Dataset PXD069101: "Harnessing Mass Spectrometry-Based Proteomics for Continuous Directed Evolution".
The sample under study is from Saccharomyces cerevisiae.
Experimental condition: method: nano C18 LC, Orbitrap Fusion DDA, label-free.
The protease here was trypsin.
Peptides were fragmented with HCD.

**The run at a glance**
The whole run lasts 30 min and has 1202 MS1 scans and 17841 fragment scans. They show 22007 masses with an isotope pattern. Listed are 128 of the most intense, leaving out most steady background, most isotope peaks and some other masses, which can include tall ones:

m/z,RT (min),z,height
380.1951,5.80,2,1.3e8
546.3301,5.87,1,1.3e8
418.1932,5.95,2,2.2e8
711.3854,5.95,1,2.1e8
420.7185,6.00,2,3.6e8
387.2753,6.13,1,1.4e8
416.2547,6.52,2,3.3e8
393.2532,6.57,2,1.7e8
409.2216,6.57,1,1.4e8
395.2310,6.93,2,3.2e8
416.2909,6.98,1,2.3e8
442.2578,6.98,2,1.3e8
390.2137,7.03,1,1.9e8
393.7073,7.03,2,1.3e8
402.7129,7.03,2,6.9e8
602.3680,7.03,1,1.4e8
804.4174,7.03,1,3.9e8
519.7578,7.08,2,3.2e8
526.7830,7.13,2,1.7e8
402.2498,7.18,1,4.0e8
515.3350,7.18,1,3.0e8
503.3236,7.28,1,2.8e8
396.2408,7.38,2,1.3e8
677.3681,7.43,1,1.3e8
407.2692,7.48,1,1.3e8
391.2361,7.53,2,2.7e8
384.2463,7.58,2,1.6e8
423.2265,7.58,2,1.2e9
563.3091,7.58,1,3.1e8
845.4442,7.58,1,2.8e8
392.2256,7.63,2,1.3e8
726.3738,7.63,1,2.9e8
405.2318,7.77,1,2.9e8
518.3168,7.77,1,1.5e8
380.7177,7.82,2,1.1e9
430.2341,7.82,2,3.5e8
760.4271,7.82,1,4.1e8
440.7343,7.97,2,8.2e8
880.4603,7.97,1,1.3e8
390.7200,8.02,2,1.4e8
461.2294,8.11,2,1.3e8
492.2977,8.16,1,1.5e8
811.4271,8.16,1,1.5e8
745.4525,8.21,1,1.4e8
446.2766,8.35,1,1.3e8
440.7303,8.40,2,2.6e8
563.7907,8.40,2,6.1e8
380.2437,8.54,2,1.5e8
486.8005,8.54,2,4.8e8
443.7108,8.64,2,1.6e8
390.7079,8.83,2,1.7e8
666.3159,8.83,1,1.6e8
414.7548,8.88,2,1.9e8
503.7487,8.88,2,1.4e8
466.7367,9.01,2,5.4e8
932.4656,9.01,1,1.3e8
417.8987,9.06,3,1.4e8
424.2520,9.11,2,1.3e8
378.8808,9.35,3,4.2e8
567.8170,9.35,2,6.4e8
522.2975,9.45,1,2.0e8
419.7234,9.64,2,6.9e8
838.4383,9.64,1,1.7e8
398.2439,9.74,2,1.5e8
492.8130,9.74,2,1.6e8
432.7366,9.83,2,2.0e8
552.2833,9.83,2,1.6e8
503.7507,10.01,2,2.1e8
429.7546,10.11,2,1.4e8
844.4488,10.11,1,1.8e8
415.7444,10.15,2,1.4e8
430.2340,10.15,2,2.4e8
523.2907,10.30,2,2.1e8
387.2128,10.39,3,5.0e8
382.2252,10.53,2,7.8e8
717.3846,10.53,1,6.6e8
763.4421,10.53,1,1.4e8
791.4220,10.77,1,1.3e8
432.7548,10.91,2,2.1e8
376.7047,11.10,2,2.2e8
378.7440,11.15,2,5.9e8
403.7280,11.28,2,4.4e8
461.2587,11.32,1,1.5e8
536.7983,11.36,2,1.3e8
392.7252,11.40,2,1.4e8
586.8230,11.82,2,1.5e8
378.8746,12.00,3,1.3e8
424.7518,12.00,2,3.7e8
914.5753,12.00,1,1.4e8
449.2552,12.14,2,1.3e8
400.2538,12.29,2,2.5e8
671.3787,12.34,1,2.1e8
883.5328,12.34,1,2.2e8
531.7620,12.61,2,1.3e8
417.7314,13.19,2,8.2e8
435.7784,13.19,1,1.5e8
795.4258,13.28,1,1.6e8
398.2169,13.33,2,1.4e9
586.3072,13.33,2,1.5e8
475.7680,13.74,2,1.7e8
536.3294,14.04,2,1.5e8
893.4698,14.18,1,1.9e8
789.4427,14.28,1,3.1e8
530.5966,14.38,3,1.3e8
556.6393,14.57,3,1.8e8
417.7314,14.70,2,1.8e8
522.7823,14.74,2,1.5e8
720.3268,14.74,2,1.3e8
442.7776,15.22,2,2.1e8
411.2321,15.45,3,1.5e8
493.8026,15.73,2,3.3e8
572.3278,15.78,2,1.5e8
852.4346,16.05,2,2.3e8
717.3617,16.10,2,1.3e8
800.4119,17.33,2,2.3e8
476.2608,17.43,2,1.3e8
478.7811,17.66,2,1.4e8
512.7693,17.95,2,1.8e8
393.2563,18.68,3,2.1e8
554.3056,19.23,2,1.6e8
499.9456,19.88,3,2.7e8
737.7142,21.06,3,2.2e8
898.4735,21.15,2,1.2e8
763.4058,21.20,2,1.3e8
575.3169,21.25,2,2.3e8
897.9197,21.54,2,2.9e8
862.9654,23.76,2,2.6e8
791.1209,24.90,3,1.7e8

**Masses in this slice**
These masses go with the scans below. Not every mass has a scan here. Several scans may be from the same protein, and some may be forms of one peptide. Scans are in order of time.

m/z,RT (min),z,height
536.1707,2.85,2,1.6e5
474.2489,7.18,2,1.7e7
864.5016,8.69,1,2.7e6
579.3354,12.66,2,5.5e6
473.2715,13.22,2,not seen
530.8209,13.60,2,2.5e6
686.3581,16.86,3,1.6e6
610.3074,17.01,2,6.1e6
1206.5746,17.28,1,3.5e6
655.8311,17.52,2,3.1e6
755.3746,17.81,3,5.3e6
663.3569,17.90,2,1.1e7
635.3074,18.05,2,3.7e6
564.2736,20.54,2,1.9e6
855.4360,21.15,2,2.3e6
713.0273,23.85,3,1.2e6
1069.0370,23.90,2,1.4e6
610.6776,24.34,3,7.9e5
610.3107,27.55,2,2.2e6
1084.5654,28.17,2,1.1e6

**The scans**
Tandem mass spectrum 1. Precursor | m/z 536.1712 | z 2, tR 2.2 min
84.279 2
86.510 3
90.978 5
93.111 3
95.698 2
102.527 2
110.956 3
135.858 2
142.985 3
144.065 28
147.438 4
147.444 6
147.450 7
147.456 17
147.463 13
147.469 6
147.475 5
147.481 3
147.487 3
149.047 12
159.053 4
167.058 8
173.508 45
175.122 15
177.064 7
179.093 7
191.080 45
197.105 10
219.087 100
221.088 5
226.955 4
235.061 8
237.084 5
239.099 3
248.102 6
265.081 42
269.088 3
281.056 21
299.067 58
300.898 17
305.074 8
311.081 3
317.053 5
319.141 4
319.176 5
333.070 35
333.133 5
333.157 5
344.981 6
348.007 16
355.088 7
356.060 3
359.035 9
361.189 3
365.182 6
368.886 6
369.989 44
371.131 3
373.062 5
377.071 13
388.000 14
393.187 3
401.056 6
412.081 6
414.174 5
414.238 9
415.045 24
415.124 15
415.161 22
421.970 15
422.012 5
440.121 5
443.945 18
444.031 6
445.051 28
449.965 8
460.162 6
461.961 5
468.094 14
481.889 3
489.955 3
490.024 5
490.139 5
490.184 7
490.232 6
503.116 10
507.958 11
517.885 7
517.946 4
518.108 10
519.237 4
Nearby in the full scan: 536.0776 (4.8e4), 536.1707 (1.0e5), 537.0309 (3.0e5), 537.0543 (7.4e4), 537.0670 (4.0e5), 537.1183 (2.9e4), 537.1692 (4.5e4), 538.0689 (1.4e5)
Peaks accounted for: none made
Proposed peptide: no confident match

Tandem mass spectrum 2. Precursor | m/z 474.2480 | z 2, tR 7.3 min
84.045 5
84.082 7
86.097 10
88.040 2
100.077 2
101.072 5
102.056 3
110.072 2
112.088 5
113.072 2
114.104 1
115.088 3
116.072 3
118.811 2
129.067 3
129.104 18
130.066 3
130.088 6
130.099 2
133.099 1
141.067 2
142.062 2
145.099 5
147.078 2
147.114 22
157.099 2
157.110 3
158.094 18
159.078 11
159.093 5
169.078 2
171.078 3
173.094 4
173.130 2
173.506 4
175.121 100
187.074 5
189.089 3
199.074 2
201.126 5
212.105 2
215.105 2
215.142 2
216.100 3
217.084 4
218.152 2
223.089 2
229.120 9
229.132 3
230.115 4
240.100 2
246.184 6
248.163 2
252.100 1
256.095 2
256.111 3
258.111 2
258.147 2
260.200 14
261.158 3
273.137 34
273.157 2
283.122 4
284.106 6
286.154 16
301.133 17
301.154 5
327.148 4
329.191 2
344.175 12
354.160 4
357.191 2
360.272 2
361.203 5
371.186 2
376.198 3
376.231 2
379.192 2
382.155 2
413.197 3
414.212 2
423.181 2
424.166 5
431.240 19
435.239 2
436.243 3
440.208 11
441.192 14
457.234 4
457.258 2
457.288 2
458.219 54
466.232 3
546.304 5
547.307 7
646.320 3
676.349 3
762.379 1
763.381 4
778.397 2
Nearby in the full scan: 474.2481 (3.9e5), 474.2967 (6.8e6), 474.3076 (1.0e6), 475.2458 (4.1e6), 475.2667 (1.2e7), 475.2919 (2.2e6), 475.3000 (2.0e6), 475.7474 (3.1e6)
Peaks accounted for: none made
Proposed peptide: none found

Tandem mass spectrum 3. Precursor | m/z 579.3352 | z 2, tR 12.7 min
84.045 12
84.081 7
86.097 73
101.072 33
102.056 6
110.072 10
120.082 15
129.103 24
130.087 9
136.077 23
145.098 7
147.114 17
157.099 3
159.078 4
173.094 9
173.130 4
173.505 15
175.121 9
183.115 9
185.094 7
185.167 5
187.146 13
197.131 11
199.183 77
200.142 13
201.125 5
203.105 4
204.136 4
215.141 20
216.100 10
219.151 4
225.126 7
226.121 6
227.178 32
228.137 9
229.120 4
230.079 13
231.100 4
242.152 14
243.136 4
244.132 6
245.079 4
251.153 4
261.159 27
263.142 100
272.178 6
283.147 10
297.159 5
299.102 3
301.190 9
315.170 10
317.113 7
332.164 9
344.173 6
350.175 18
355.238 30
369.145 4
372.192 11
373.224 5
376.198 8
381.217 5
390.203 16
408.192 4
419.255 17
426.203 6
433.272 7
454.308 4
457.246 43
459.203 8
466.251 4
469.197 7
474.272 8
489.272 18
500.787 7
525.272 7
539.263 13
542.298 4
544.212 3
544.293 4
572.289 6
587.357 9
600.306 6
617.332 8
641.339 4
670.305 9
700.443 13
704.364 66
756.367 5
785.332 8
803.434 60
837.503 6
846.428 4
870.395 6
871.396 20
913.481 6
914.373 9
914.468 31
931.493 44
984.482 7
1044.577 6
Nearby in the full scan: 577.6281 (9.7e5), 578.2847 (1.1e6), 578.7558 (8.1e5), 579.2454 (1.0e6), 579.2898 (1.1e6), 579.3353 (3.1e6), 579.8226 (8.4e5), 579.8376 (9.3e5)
Peaks accounted for: 84.045 -> Imm-E-H2O | 84.081 -> Imm-K-NH3 | 86.097 -> Imm-L/I | 101.072 -> Imm-Q | 102.056 -> Imm-E | 129.103 -> y1-H2O | 130.087 -> y1-NH3 | 147.114 -> y1 | 199.183 -> a2 | 200.142 -> QV-CO internal | 201.125 -> VE-CO internal | 216.100 -> SQ internal | 227.178 -> b2 | 228.137 -> QV internal | 229.120 -> VE internal | 242.152 -> LQ internal | 244.132 -> y2-NH3 | 261.159 -> y2 | 297.159 -> QVS-H2O internal | 315.170 -> QVS internal | 344.173 -> y6-NH3^2 | 355.238 -> b3 | 372.192 -> y3-H2O | 390.203 -> y3 | 454.308 -> b4 | 457.246 -> y8-H2O^2 | 466.251 -> y8^2 | 489.272 -> y4 | 600.306 -> y5-NH3 | 617.332 -> y5 | 704.364 -> y6 | 803.434 -> y7 | 913.481 -> y8-H2O | 914.468 -> y8-NH3 | 931.493 -> y8 | 1044.577 -> y9
Proposed peptide: LLQVSQVENK
Confidence: 99%
Competing matches: none
Source protein: Ureidoglycolate lyase (DAL3, P32459)
Probably mixed in: SAYHLIGGVGGK [z=2] - 159.078 -> b2 | 204.136 -> y2 | 459.203 -> b4 | 474.272 -> y6 | 572.289 -> b5 | 587.357 -> y7 | 700.443 -> y8 | 837.503 -> y9

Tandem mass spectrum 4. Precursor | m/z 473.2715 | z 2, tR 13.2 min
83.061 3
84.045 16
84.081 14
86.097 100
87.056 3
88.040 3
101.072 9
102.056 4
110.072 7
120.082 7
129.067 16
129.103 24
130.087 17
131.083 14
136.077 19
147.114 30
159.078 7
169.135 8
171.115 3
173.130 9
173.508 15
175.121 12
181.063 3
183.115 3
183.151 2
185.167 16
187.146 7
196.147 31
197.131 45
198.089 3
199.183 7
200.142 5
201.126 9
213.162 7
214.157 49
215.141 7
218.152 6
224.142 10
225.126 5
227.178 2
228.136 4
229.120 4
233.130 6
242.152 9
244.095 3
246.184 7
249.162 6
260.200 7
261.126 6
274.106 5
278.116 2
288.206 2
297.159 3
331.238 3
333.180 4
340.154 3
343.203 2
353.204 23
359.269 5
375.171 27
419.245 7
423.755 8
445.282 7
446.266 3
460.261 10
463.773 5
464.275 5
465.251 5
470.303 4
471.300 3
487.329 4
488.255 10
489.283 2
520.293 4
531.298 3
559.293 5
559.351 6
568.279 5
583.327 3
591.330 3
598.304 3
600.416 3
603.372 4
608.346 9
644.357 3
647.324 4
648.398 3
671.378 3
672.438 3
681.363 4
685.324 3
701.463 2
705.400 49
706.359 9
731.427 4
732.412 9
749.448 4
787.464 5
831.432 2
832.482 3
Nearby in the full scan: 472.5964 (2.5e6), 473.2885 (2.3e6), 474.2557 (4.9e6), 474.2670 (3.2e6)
Peaks accounted for: 84.081 -> Imm-K-NH3 | 86.097 -> Imm-L/I | 88.040 -> Imm-D | 129.103 -> y1-H2O | 130.087 -> y1-NH3 | 131.083 -> a2 | 147.114 -> y1 | 159.078 -> b2 | 274.106 -> b3 | 333.180 -> y3 | 446.266 -> y4 | 559.351 -> y5 | 672.438 -> y6 | 787.464 -> y7
Proposed peptide: SADIILADK
Confidence: 90%
Competing matches: SADIILDAK (confidence 5%)
The peaks leave doubt about the order of one residue pair.
Source protein: Uroporphyrinogen-III C-methyltransferase (MET1, P36150)

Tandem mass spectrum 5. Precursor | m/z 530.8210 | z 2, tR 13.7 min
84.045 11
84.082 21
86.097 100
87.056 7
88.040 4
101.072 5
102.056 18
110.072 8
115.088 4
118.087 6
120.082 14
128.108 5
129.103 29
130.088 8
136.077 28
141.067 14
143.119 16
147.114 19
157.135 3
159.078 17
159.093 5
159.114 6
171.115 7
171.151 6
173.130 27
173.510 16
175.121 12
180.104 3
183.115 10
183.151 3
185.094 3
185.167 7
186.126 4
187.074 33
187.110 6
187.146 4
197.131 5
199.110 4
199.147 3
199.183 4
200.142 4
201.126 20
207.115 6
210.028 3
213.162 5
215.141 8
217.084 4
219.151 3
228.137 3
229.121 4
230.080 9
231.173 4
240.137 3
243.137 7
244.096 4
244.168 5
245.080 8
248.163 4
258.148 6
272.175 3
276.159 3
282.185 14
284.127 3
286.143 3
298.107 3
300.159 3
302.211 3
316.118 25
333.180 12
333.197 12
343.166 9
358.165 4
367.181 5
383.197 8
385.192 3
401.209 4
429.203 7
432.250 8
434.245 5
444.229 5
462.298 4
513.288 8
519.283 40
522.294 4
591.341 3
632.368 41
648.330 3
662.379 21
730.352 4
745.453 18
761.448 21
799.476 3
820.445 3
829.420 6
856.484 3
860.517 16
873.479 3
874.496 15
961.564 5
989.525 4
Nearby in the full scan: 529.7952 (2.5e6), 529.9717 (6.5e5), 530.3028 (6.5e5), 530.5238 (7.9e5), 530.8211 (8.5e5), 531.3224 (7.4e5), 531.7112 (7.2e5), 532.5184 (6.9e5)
Peaks accounted for: 84.045 -> Imm-E-H2O | 84.082 -> Imm-K-NH3 | 86.097 -> Imm-L/I | 102.056 -> Imm-E | 129.103 -> y1-H2O | 130.088 -> y1-NH3 | 147.114 -> y1 | 173.130 -> a2 | 183.115 -> b2-H2O | 201.126 -> b2 | 248.163 -> y2 | 282.185 -> b3-H2O | 300.159 -> VAE internal | 401.209 -> VAET internal | 462.298 -> y4 | 591.341 -> y5 | 662.379 -> y6 | 761.448 -> y7 | 860.517 -> y8 | 961.564 -> y9
Proposed peptide: VTVVAETLTK
Confidence: 99%
Competing matches: none
Source protein: Ureidoglycolate lyase (DAL3, P32459)

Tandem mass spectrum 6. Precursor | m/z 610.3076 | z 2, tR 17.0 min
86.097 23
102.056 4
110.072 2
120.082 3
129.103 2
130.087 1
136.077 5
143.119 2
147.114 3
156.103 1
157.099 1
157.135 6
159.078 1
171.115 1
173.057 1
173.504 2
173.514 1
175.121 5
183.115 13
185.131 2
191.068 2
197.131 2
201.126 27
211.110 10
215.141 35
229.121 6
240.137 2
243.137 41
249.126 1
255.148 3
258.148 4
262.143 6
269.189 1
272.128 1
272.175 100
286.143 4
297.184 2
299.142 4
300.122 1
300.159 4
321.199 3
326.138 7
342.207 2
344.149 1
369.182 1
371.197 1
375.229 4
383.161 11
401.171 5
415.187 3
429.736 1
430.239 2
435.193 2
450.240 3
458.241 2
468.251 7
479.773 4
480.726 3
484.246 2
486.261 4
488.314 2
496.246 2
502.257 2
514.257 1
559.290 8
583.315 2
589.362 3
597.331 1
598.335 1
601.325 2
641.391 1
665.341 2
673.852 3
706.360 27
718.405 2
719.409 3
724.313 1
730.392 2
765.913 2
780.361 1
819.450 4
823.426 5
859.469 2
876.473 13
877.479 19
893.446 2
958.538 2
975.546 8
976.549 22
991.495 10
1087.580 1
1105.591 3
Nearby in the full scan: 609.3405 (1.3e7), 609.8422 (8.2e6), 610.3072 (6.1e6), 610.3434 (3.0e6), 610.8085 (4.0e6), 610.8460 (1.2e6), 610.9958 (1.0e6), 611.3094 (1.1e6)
Peaks accounted for: 86.097 -> Imm-L/I | 102.056 -> a1 | 120.082 -> Imm-F | 143.119 -> GI-CO internal | 171.115 -> GI internal | 173.057 -> DG internal | 175.121 -> y1 | 201.126 -> a2 | 211.110 -> b2-H2O | 229.121 -> b2 | 249.126 -> FT internal | 255.148 -> y2-NH3 | 272.128 -> VDG internal | 272.175 -> y2 | 286.143 -> DGI internal | 326.138 -> b3-H2O | 344.149 -> b3 | 383.161 -> b4-H2O | 401.171 -> b4 | 429.736 -> y8-H2O^2 | 435.193 -> FTAD internal | 458.241 -> y4 | 486.261 -> a5 | 496.246 -> y9^2 | 514.257 -> b5 | 559.290 -> y5 | 706.360 -> y6 | 819.450 -> y7 | 876.473 -> y8 | 991.495 -> y9
Proposed peptide: EVDGIFTADPR
Confidence: 99%
Competing matches: none
Source protein: Aspartokinase (HOM3, P10869)

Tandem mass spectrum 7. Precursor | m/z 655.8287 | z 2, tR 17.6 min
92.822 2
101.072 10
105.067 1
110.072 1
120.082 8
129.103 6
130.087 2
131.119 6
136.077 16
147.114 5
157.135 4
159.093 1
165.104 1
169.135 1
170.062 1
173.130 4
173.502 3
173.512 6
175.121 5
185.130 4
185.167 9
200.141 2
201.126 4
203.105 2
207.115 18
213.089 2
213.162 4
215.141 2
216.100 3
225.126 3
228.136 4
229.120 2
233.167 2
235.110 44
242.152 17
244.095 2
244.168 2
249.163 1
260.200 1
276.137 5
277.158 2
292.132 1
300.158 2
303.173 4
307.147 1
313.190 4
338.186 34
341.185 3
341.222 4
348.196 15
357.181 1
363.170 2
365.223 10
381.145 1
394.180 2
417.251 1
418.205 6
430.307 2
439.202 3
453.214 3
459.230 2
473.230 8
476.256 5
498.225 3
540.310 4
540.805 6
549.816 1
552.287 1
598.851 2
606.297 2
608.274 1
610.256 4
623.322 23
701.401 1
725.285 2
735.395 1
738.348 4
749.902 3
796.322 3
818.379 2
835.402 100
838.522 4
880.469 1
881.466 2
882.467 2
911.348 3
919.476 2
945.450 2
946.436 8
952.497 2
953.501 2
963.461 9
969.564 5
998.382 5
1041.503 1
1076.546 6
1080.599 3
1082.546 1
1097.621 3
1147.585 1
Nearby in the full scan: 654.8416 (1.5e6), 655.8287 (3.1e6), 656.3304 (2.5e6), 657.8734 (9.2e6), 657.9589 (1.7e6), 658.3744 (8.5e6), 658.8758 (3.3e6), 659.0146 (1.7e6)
Peaks accounted for: 101.072 -> Imm-Q | 136.077 -> Imm-Y | 157.135 -> AL-CO internal | 175.121 -> y1 | 185.130 -> AL internal | 201.126 -> LD-CO internal | 207.115 -> a2 | 213.089 -> PD internal | 229.120 -> LD internal | 235.110 -> b2 | 242.152 -> LQ internal | 313.190 -> ALQ internal | 338.186 -> y2 | 348.196 -> b3 | 418.205 -> y7^2 | 453.214 -> y3 | 459.230 -> b4-NH3 | 473.230 -> y8-H2O^2 | 476.256 -> b4 | 498.225 -> PDGLD internal | 606.297 -> y5-NH3 | 623.322 -> y5 | 738.348 -> y6 | 818.379 -> y7-NH3 | 835.402 -> y7 | 945.450 -> y8-H2O | 946.436 -> y8-NH3 | 963.461 -> y8 | 1076.546 -> y9 | 1147.585 -> y10
Proposed peptide: YALQPDGLDYR
Confidence: 99%
Competing matches: none
Source protein: Carbamoyl phosphate synthase arginine-specific large chain (CPA2, P03965)

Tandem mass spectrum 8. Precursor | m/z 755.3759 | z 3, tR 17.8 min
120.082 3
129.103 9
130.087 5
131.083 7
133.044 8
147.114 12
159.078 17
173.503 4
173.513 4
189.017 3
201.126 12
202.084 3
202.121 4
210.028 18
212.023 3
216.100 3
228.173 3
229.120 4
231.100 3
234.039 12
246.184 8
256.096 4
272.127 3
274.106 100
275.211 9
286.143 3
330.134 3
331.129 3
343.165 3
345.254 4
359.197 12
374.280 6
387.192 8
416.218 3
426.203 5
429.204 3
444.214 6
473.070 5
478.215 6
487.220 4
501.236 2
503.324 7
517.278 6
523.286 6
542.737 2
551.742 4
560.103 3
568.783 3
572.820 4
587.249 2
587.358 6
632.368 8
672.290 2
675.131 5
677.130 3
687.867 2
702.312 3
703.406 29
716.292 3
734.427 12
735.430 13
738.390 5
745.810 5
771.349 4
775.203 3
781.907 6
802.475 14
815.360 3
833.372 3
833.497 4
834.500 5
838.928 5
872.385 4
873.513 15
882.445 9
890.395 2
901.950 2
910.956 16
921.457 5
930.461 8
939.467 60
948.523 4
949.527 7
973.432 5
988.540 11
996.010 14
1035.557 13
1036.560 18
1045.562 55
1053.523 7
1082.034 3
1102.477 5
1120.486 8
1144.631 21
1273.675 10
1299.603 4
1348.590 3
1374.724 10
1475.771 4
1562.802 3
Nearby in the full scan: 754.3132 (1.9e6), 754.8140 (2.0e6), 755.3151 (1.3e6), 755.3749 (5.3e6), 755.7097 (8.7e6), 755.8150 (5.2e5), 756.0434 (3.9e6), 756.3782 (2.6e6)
Peaks accounted for: 129.103 -> y1-H2O | 130.087 -> y1-NH3 | 131.083 -> a2 | 147.114 -> y1 | 159.078 -> b2 | 201.126 -> DL-CO internal | 202.084 -> SN internal | 228.173 -> VK internal | 229.120 -> DL internal | 231.100 -> TE internal | 256.096 -> b3-H2O | 272.127 -> VGD internal | 274.106 -> b3 | 275.211 -> y2 | 286.143 -> GDL internal | 330.134 -> AEE internal | 343.165 -> GDLG internal | 359.197 -> a4 | 374.280 -> y3 | 387.192 -> b4 | 416.218 -> a5 | 426.203 -> b5-H2O | 429.204 -> VAEE internal | 444.214 -> b5 | 501.236 -> b6 | 503.324 -> y4 | 523.286 -> y10^2 | 572.820 -> y11^2 | 632.368 -> y5 | 687.867 -> y13^2 | 702.312 -> b8 | 703.406 -> y6 | 738.390 -> y14^2 | 781.907 -> y15^2 | 802.475 -> y7 | 838.928 -> y16^2 | 872.385 -> b10-H2O | 873.513 -> y8 | 882.445 -> y17^2 | 890.395 -> b10 | 901.950 -> y18-H2O^2 | 910.956 -> y18^2 | 930.461 -> y19-H2O^2 | 939.467 -> y19^2 | 973.432 -> b11-H2O | 988.540 -> y9 | 996.010 -> y20^2 | 1045.562 -> y10 | 1053.523 -> y21^2 | 1082.034 -> y22^2 | 1102.477 -> b12-H2O | 1120.486 -> b12 | 1144.631 -> y11 | 1273.675 -> y12 | 1374.724 -> y13 | 1475.771 -> y14 | 1562.802 -> y15
Proposed peptide: TGDLGGSNSTTEVGDAVAEEVKK
Confidence: 99%
Competing matches: none
Source protein: 3-isopropylmalate dehydrogenase (LEU2, P04173)

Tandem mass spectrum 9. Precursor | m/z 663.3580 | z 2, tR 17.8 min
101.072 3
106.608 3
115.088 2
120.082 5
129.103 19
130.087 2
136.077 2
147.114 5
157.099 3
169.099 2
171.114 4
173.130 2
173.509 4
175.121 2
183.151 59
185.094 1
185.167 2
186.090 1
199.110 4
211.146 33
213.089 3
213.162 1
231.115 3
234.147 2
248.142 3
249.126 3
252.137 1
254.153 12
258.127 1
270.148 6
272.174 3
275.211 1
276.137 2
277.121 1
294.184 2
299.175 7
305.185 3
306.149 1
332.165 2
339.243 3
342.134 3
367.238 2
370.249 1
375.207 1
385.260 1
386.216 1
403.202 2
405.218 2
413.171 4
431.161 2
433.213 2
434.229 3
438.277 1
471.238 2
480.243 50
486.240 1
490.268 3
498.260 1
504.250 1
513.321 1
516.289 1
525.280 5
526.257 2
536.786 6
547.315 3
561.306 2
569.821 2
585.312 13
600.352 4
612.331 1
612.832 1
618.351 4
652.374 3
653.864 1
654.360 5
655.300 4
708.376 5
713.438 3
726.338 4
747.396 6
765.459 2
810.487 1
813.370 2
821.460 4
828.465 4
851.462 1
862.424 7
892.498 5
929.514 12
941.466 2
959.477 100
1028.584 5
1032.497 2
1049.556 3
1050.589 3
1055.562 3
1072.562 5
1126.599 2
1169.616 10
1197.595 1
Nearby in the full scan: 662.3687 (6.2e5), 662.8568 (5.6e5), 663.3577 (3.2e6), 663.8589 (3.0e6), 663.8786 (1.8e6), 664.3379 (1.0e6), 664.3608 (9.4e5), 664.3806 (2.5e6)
Peaks accounted for: 129.103 -> a2 | 130.087 -> y1-NH3 | 147.114 -> y1 | 157.099 -> b2 | 183.151 -> PL-CO internal | 185.094 -> PD-CO internal | 211.146 -> PL internal | 213.089 -> PD internal | 234.147 -> y2 | 254.153 -> b3 | 305.185 -> y3 | 339.243 -> a4 | 342.134 -> PDE internal | 367.238 -> b4 | 413.171 -> PDEA internal | 434.229 -> y4 | 471.238 -> y9-H2O^2 | 480.243 -> y9^2 | 526.257 -> PDEAL internal | 536.786 -> y10^2 | 547.315 -> y5 | 561.306 -> b6-H2O | 585.312 -> y11^2 | 618.351 -> y6 | 655.300 -> PDEALE internal | 747.396 -> y7 | 862.424 -> y8 | 941.466 -> y9-H2O | 959.477 -> y9 | 1072.562 -> y10 | 1169.616 -> y11
Proposed peptide: GVPLPDEALEASK
Confidence: 99%
Competing matches: none
Source protein: 3-isopropylmalate dehydrogenase (LEU2, P04173)

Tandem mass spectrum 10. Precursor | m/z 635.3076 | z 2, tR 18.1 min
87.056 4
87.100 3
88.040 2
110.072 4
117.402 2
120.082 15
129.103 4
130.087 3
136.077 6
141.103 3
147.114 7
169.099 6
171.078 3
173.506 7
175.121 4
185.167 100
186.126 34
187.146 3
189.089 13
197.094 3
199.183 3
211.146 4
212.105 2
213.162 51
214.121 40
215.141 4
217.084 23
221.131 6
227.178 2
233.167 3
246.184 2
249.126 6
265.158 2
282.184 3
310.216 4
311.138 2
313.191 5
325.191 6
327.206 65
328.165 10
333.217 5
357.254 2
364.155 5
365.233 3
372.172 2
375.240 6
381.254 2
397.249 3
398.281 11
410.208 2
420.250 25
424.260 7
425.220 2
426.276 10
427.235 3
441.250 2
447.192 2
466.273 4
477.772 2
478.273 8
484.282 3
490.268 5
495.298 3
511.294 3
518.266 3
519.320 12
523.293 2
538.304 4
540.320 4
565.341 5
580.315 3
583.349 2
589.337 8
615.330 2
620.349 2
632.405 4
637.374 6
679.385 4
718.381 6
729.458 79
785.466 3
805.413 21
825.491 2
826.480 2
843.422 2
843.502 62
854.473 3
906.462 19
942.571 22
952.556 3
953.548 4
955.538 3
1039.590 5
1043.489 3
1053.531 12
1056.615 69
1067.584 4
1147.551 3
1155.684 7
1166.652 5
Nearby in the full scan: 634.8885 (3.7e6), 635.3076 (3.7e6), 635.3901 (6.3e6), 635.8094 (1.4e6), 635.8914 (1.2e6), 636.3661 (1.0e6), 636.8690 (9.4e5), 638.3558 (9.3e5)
Peaks accounted for: 88.040 -> Imm-D | 120.082 -> Imm-F | 175.121 -> y1 | 189.089 -> a2 | 217.084 -> b2 | 364.155 -> b3 | 375.240 -> y3 | 447.192 -> b4-H2O | 490.268 -> y4 | 518.266 -> y9-H2O^2 | 589.337 -> y5 | 718.381 -> y6 | 805.413 -> y7 | 906.462 -> y8 | 1053.531 -> y9
Proposed peptide: SEFTSEVDSLR
Confidence: 90%
Competing matches: none
Source protein: Elongator complex protein 1 (IKI3, Q06706)

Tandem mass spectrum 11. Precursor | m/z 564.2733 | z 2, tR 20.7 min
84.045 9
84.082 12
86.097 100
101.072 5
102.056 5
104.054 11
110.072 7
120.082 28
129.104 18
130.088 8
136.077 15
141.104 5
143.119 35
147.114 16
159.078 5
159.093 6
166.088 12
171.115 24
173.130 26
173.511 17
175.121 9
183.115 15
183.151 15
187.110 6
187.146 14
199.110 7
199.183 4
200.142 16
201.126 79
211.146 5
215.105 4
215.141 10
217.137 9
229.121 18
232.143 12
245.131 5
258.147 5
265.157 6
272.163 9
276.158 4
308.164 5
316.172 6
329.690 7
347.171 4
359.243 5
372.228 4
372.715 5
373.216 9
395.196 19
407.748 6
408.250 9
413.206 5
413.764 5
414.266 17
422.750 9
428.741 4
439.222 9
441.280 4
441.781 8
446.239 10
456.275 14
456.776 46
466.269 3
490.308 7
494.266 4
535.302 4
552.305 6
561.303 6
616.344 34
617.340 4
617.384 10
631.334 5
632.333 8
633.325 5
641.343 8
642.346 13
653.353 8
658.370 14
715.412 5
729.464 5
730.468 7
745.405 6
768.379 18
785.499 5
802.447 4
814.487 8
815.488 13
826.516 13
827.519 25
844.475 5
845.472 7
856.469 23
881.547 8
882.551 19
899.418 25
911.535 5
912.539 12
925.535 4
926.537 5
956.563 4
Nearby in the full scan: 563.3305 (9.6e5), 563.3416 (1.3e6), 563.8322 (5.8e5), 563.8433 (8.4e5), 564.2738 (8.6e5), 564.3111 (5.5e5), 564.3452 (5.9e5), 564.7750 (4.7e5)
Peaks accounted for: 84.045 -> Imm-E-H2O | 84.082 -> Imm-K-NH3 | 86.097 -> Imm-L/I | 102.056 -> Imm-E | 104.054 -> Imm-M | 129.104 -> y1-H2O | 130.088 -> y1-NH3 | 136.077 -> Imm-Y | 147.114 -> y1 | 201.126 -> a2 | 229.121 -> b2 | 258.147 -> y2-H2O | 276.158 -> y2 | 439.222 -> y3 | 552.305 -> y4 | 653.353 -> y5 | 768.379 -> y6 | 899.418 -> y7
Proposed peptide: DLMDTLYEK
Confidence: 99%
Competing matches: none
Source protein: Nucleolar GTP-binding protein 1 (NOG1, Q02892)

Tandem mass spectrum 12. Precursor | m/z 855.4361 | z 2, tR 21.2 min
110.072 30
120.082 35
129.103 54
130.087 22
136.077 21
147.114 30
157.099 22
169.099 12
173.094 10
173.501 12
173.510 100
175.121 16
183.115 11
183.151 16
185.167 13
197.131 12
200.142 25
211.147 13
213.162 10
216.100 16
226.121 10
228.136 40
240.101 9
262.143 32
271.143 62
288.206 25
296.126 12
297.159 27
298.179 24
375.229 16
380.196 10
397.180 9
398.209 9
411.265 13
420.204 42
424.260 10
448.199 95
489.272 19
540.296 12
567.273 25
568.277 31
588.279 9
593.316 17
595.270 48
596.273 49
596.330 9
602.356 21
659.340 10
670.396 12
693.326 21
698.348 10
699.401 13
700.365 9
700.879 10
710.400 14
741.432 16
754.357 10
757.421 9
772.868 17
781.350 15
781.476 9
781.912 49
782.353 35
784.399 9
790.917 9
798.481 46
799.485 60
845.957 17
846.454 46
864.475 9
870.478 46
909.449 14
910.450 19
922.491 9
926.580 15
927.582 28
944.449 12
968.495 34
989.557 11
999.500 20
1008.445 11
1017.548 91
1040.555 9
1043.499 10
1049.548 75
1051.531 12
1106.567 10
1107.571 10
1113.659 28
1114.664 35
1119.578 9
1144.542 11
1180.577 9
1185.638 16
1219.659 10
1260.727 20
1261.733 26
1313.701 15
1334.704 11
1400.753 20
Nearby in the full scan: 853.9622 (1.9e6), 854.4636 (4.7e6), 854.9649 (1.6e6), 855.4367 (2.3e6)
Peaks accounted for: 120.082 -> Imm-F | 136.077 -> Imm-Y | 296.126 -> y2 | 397.180 -> y3 | 596.273 -> y5 | 670.396 -> b6 | 693.326 -> y6 | 741.432 -> b7 | 870.478 -> b8 | 989.557 -> a9 | 1017.548 -> b9 | 1185.638 -> b11 | 1313.701 -> b12
Proposed peptide: RIDTLAAEFPAQTNY
Confidence: 99%
Competing matches: none
Source protein: Carbamoyl phosphate synthase arginine-specific large chain (CPA2, P03965)

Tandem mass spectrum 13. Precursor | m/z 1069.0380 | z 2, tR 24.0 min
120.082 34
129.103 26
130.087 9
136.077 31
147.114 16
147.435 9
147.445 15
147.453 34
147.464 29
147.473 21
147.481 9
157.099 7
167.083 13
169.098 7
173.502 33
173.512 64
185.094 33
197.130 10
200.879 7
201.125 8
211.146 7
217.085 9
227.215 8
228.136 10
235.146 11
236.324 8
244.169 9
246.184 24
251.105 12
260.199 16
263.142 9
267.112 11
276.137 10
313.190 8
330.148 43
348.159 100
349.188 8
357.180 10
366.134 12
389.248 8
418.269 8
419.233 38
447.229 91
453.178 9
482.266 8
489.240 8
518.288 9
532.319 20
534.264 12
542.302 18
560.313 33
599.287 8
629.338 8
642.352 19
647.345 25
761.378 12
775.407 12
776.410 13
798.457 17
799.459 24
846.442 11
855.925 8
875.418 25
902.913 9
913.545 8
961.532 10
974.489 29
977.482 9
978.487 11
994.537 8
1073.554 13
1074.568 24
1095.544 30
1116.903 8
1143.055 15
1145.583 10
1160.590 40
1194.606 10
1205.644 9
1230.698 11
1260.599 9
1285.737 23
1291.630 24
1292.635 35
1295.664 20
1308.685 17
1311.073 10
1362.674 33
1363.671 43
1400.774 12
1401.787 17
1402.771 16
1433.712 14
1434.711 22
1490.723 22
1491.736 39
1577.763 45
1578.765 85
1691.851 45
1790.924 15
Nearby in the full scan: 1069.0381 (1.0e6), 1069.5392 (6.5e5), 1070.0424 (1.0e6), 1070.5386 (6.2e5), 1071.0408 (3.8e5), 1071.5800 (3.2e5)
Peaks accounted for: 129.103 -> y1-H2O | 130.087 -> y1-NH3 | 136.077 -> Imm-Y | 147.114 -> y1 | 157.099 -> a2 | 167.083 -> b2-H2O | 185.094 -> b2 | 260.199 -> y2 | 313.190 -> VVN internal | 330.148 -> b3-H2O | 348.159 -> b3 | 389.248 -> y3 | 419.233 -> a4 | 447.229 -> b4 | 518.288 -> y4 | 532.319 -> a5 | 542.302 -> b5-H2O | 560.313 -> b5 | 629.338 -> b6-H2O | 647.345 -> b6 | 761.378 -> y6 | 775.407 -> b8 | 846.442 -> b9 | 875.418 -> y7 | 974.489 -> y8 | 977.482 -> b10 | 1073.554 -> y9 | 1145.583 -> b12-H2O | 1160.590 -> y10 | 1291.630 -> y11 | 1292.635 -> y11 isotope | 1362.674 -> y12 | 1363.671 -> y12 isotope | 1433.712 -> y13 | 1434.711 -> y13 isotope | 1577.763 -> y15 | 1578.765 -> y15 isotope
Proposed peptide: PSYVLSGAAMSVVNNEEELK
Confidence: 99%
Competing matches: none
Source protein: Carbamoyl phosphate synthase arginine-specific large chain (CPA2, P03965)

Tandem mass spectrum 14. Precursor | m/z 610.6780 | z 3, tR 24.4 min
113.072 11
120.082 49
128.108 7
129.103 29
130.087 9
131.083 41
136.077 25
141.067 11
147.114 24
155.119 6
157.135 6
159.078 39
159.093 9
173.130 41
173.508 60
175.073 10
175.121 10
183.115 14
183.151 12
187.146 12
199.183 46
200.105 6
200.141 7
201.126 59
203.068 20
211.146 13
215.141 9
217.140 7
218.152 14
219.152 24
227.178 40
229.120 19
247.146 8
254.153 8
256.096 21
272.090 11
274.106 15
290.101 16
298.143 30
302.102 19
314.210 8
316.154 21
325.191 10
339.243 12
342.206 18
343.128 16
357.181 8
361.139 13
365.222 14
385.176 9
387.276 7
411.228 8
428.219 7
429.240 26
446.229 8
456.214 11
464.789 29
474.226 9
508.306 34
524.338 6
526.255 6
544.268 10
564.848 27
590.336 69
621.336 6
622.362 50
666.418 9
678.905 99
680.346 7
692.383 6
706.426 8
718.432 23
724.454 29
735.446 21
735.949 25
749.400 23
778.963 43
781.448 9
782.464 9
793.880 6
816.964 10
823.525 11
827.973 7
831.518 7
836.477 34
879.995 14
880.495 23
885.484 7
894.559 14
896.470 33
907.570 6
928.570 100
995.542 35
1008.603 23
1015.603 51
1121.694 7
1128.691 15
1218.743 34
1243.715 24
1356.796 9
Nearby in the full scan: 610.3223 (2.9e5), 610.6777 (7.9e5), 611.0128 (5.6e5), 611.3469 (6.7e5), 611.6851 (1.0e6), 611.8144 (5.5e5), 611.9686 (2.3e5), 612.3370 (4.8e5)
Peaks accounted for: 120.082 -> Imm-F | 129.103 -> y1-H2O | 130.087 -> y1-NH3 | 131.083 -> a2 | 141.067 -> b2-H2O | 147.114 -> y1 | 159.078 -> b2 | 175.073 -> SD-CO internal | 183.115 -> y3^2 | 183.151 -> PI-CO internal | 199.183 -> LL-CO internal | 200.141 -> y2-H2O | 201.126 -> y2-NH3 | 203.068 -> SD internal | 211.146 -> PI internal | 218.152 -> y2 | 227.178 -> LL internal | 229.120 -> LD internal | 247.146 -> y4^2 | 256.096 -> b3-H2O | 272.090 -> SDS-H2O internal | 274.106 -> b3 | 290.101 -> SDS internal | 298.143 -> DSL-H2O internal | 314.210 -> SLL internal | 316.154 -> DSL internal | 339.243 -> PIK internal | 342.206 -> LLD internal | 343.128 -> b4-H2O | 361.139 -> b4 | 365.222 -> y3 | 429.240 -> DSLL internal | 446.229 -> a5 | 456.214 -> b5-H2O | 464.789 -> y8^2 | 474.226 -> b5 | 508.306 -> y9^2 | 564.848 -> y10^2 | 590.336 -> y5 | 622.362 -> y11^2 | 678.905 -> y12^2 | 718.432 -> y6 | 735.446 -> y13^2 | 735.949 -> y13^2 isotope | 778.963 -> y14^2 | 827.973 -> y15-NH3^2 | 831.518 -> y7 | 836.477 -> y15^2 | 879.995 -> y16^2 | 880.495 -> y16^2 isotope | 928.570 -> y8 | 1015.603 -> y9 | 1128.691 -> y10 | 1243.715 -> y11 | 1356.796 -> y12
Proposed peptide: ASDSLLDLSPIKPQFAK
Confidence: 99%
Competing matches: none
Source protein: 3-isopropylmalate dehydrogenase (LEU2, P04173)

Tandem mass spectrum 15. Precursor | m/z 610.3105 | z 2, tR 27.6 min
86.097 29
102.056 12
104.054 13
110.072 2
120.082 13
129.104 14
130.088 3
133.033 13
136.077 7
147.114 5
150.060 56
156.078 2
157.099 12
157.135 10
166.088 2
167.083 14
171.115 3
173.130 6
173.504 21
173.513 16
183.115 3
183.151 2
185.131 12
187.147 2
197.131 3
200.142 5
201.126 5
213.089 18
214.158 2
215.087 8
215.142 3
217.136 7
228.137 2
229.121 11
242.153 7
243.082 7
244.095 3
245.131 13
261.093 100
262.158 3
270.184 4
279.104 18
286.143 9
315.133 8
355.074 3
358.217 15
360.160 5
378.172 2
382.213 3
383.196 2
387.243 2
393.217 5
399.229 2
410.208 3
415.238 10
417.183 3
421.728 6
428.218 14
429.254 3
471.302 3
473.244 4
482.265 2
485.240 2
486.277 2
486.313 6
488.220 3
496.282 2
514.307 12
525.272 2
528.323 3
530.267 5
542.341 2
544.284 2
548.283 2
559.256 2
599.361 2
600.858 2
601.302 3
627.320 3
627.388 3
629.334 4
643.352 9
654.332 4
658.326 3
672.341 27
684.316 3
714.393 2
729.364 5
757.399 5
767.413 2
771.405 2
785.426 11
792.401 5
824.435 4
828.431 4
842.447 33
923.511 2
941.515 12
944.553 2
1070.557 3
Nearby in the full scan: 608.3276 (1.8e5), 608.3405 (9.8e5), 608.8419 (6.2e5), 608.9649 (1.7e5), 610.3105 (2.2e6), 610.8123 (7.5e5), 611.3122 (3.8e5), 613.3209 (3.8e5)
Peaks accounted for: 86.097 -> Imm-L/I | 102.056 -> Imm-E | 104.054 -> Imm-M | 120.082 -> Imm-F | 129.104 -> GV-CO internal | 150.060 -> y1 | 157.099 -> GV internal | 157.135 -> a2 | 171.115 -> LG internal | 185.131 -> b2 | 201.126 -> VE-CO internal | 213.089 -> DP internal | 214.158 -> a3 | 217.136 -> PF-CO internal | 229.121 -> VE internal | 242.153 -> b3 | 244.095 -> GAD internal | 245.131 -> PF internal | 261.093 -> y2-H2O | 270.184 -> LGV internal | 279.104 -> y2 | 286.143 -> GVE internal | 315.133 -> AGAD internal | 358.217 -> PFL internal | 360.160 -> y3-H2O | 378.172 -> y3 | 399.229 -> LGVE internal | 410.208 -> b5-H2O | 415.238 -> PFLG internal | 417.183 -> y4-H2O | 428.218 -> b5 | 473.244 -> DPFL internal | 514.307 -> PFLGV internal | 525.272 -> b6 | 530.267 -> y5-H2O | 548.283 -> y5 | 601.302 -> p-H2O^2 | 643.352 -> PFLGVE internal | 654.332 -> b7-H2O | 672.341 -> b7 | 767.413 -> b8-H2O | 785.426 -> b8 | 792.401 -> y7 | 824.435 -> b9-H2O | 842.447 -> b9 | 923.511 -> b10-H2O | 941.515 -> b10 | 1070.557 -> b11
Proposed peptide: LAGADPFLGVEM
Confidence: 99%
Competing matches: none
Source protein: Carbamoyl phosphate synthase arginine-specific large chain (CPA2, P03965)

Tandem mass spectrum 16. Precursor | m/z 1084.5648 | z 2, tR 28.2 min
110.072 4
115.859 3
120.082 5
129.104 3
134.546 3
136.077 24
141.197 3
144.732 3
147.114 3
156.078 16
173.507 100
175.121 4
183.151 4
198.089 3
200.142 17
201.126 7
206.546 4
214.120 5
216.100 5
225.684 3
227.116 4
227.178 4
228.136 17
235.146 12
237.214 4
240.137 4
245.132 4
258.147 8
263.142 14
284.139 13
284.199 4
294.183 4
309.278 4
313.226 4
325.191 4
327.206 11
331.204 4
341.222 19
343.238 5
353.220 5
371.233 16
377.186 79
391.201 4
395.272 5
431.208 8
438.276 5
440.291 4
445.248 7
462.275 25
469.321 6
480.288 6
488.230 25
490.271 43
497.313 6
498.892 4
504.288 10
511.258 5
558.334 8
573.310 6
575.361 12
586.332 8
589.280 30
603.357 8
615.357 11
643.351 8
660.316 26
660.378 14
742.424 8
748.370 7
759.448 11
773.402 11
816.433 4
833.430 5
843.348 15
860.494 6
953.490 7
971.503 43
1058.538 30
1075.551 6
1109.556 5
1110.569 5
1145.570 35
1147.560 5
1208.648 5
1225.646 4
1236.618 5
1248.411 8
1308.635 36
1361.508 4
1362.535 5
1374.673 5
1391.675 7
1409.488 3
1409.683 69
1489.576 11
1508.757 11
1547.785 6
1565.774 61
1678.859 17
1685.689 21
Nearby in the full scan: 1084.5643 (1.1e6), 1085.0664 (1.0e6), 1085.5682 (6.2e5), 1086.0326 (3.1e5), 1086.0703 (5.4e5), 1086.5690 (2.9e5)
Peaks accounted for: 110.072 -> Imm-H | 120.082 -> Imm-F | 136.077 -> Imm-Y | 156.078 -> y1 | 200.142 -> NL-CO internal | 201.126 -> VT internal | 214.120 -> VN internal | 227.116 -> y2 | 227.178 -> LL internal | 228.136 -> NL internal | 235.146 -> a2 | 240.137 -> GVT-H2O internal | 245.132 -> b2-H2O | 258.147 -> GVT internal | 263.142 -> b2 | 284.139 -> y3 | 284.199 -> LLG internal | 327.206 -> VNL internal | 341.222 -> NLL internal | 371.233 -> LGVT internal | 377.186 -> b3 | 431.208 -> y4 | 440.291 -> VNLL internal | 462.275 -> a4 | 488.230 -> y5 | 490.271 -> b4 | 575.361 -> a5 | 586.332 -> b5-NH3 | 589.280 -> y6 | 603.357 -> b5 | 643.351 -> b6-NH3 | 660.316 -> y7 | 660.378 -> b6 | 742.424 -> b7-NH3 | 759.448 -> b7 | 773.402 -> y8 | 860.494 -> b8 | 953.490 -> y19^2 | 971.503 -> y10 | 1058.538 -> y11 | 1075.551 -> p-H2O^2 | 1145.570 -> y12 | 1308.635 -> y13 | 1391.675 -> y14-H2O | 1409.683 -> y14 | 1508.757 -> y15 | 1565.774 -> y16 | 1678.859 -> y17
Proposed peptide: YVNLLGVTYSSPTLATGFGAH
Confidence: 99%
Competing matches: none
Source protein: Proteasome subunit beta type-7 (PRE4, P30657)

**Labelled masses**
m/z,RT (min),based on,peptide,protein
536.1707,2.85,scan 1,no label,-
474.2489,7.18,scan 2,no label,-
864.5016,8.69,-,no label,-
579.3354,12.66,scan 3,LLQVSQVENK,DAL3
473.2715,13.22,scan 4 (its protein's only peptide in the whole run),SADIILADK,MET1 (rests on one peptide)
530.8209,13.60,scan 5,VTVVAETLTK,DAL3
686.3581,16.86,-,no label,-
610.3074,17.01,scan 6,EVDGIFTADPR,HOM3
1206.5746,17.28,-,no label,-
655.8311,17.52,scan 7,YALQPDGLDYR,CPA2
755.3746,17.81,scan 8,TGDLGGSNSTTEVGDAVAEEVKK,LEU2
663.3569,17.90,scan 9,GVPLPDEALEASK,LEU2
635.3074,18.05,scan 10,SEFTSEVDSLR,IKI3
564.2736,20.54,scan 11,DLMDTLYEK,NOG1
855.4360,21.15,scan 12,RIDTLAAEFPAQTNY,CPA2
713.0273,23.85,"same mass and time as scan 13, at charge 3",PSYVLSGAAMSVVNNEEELK,CPA2
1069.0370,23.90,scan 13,PSYVLSGAAMSVVNNEEELK,CPA2
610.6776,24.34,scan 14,ASDSLLDLSPIKPQFAK,LEU2
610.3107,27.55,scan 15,LAGADPFLGVEM,CPA2
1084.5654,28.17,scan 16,YVNLLGVTYSSPTLATGFGAH,PRE4

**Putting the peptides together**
- Scans 3 and 5: 2 peptides of Ureidoglycolate lyase (DAL3, P32459). These scans cover residues 2-11 and 45-54 of its 195 residues.
- Scans 7, 12, 13 and 15: 4 peptides of Carbamoyl phosphate synthase arginine-specific large chain (CPA2, P03965). These scans cover residues 304-314, 548-562, 735-754 and 922-933 of its 1118 residues.
- Scans 8, 9 and 14: 3 peptides of 3-isopropylmalate dehydrogenase (LEU2, P04173). These scans cover residues 55-67, 112-128 and 339-361 of its 364 residues.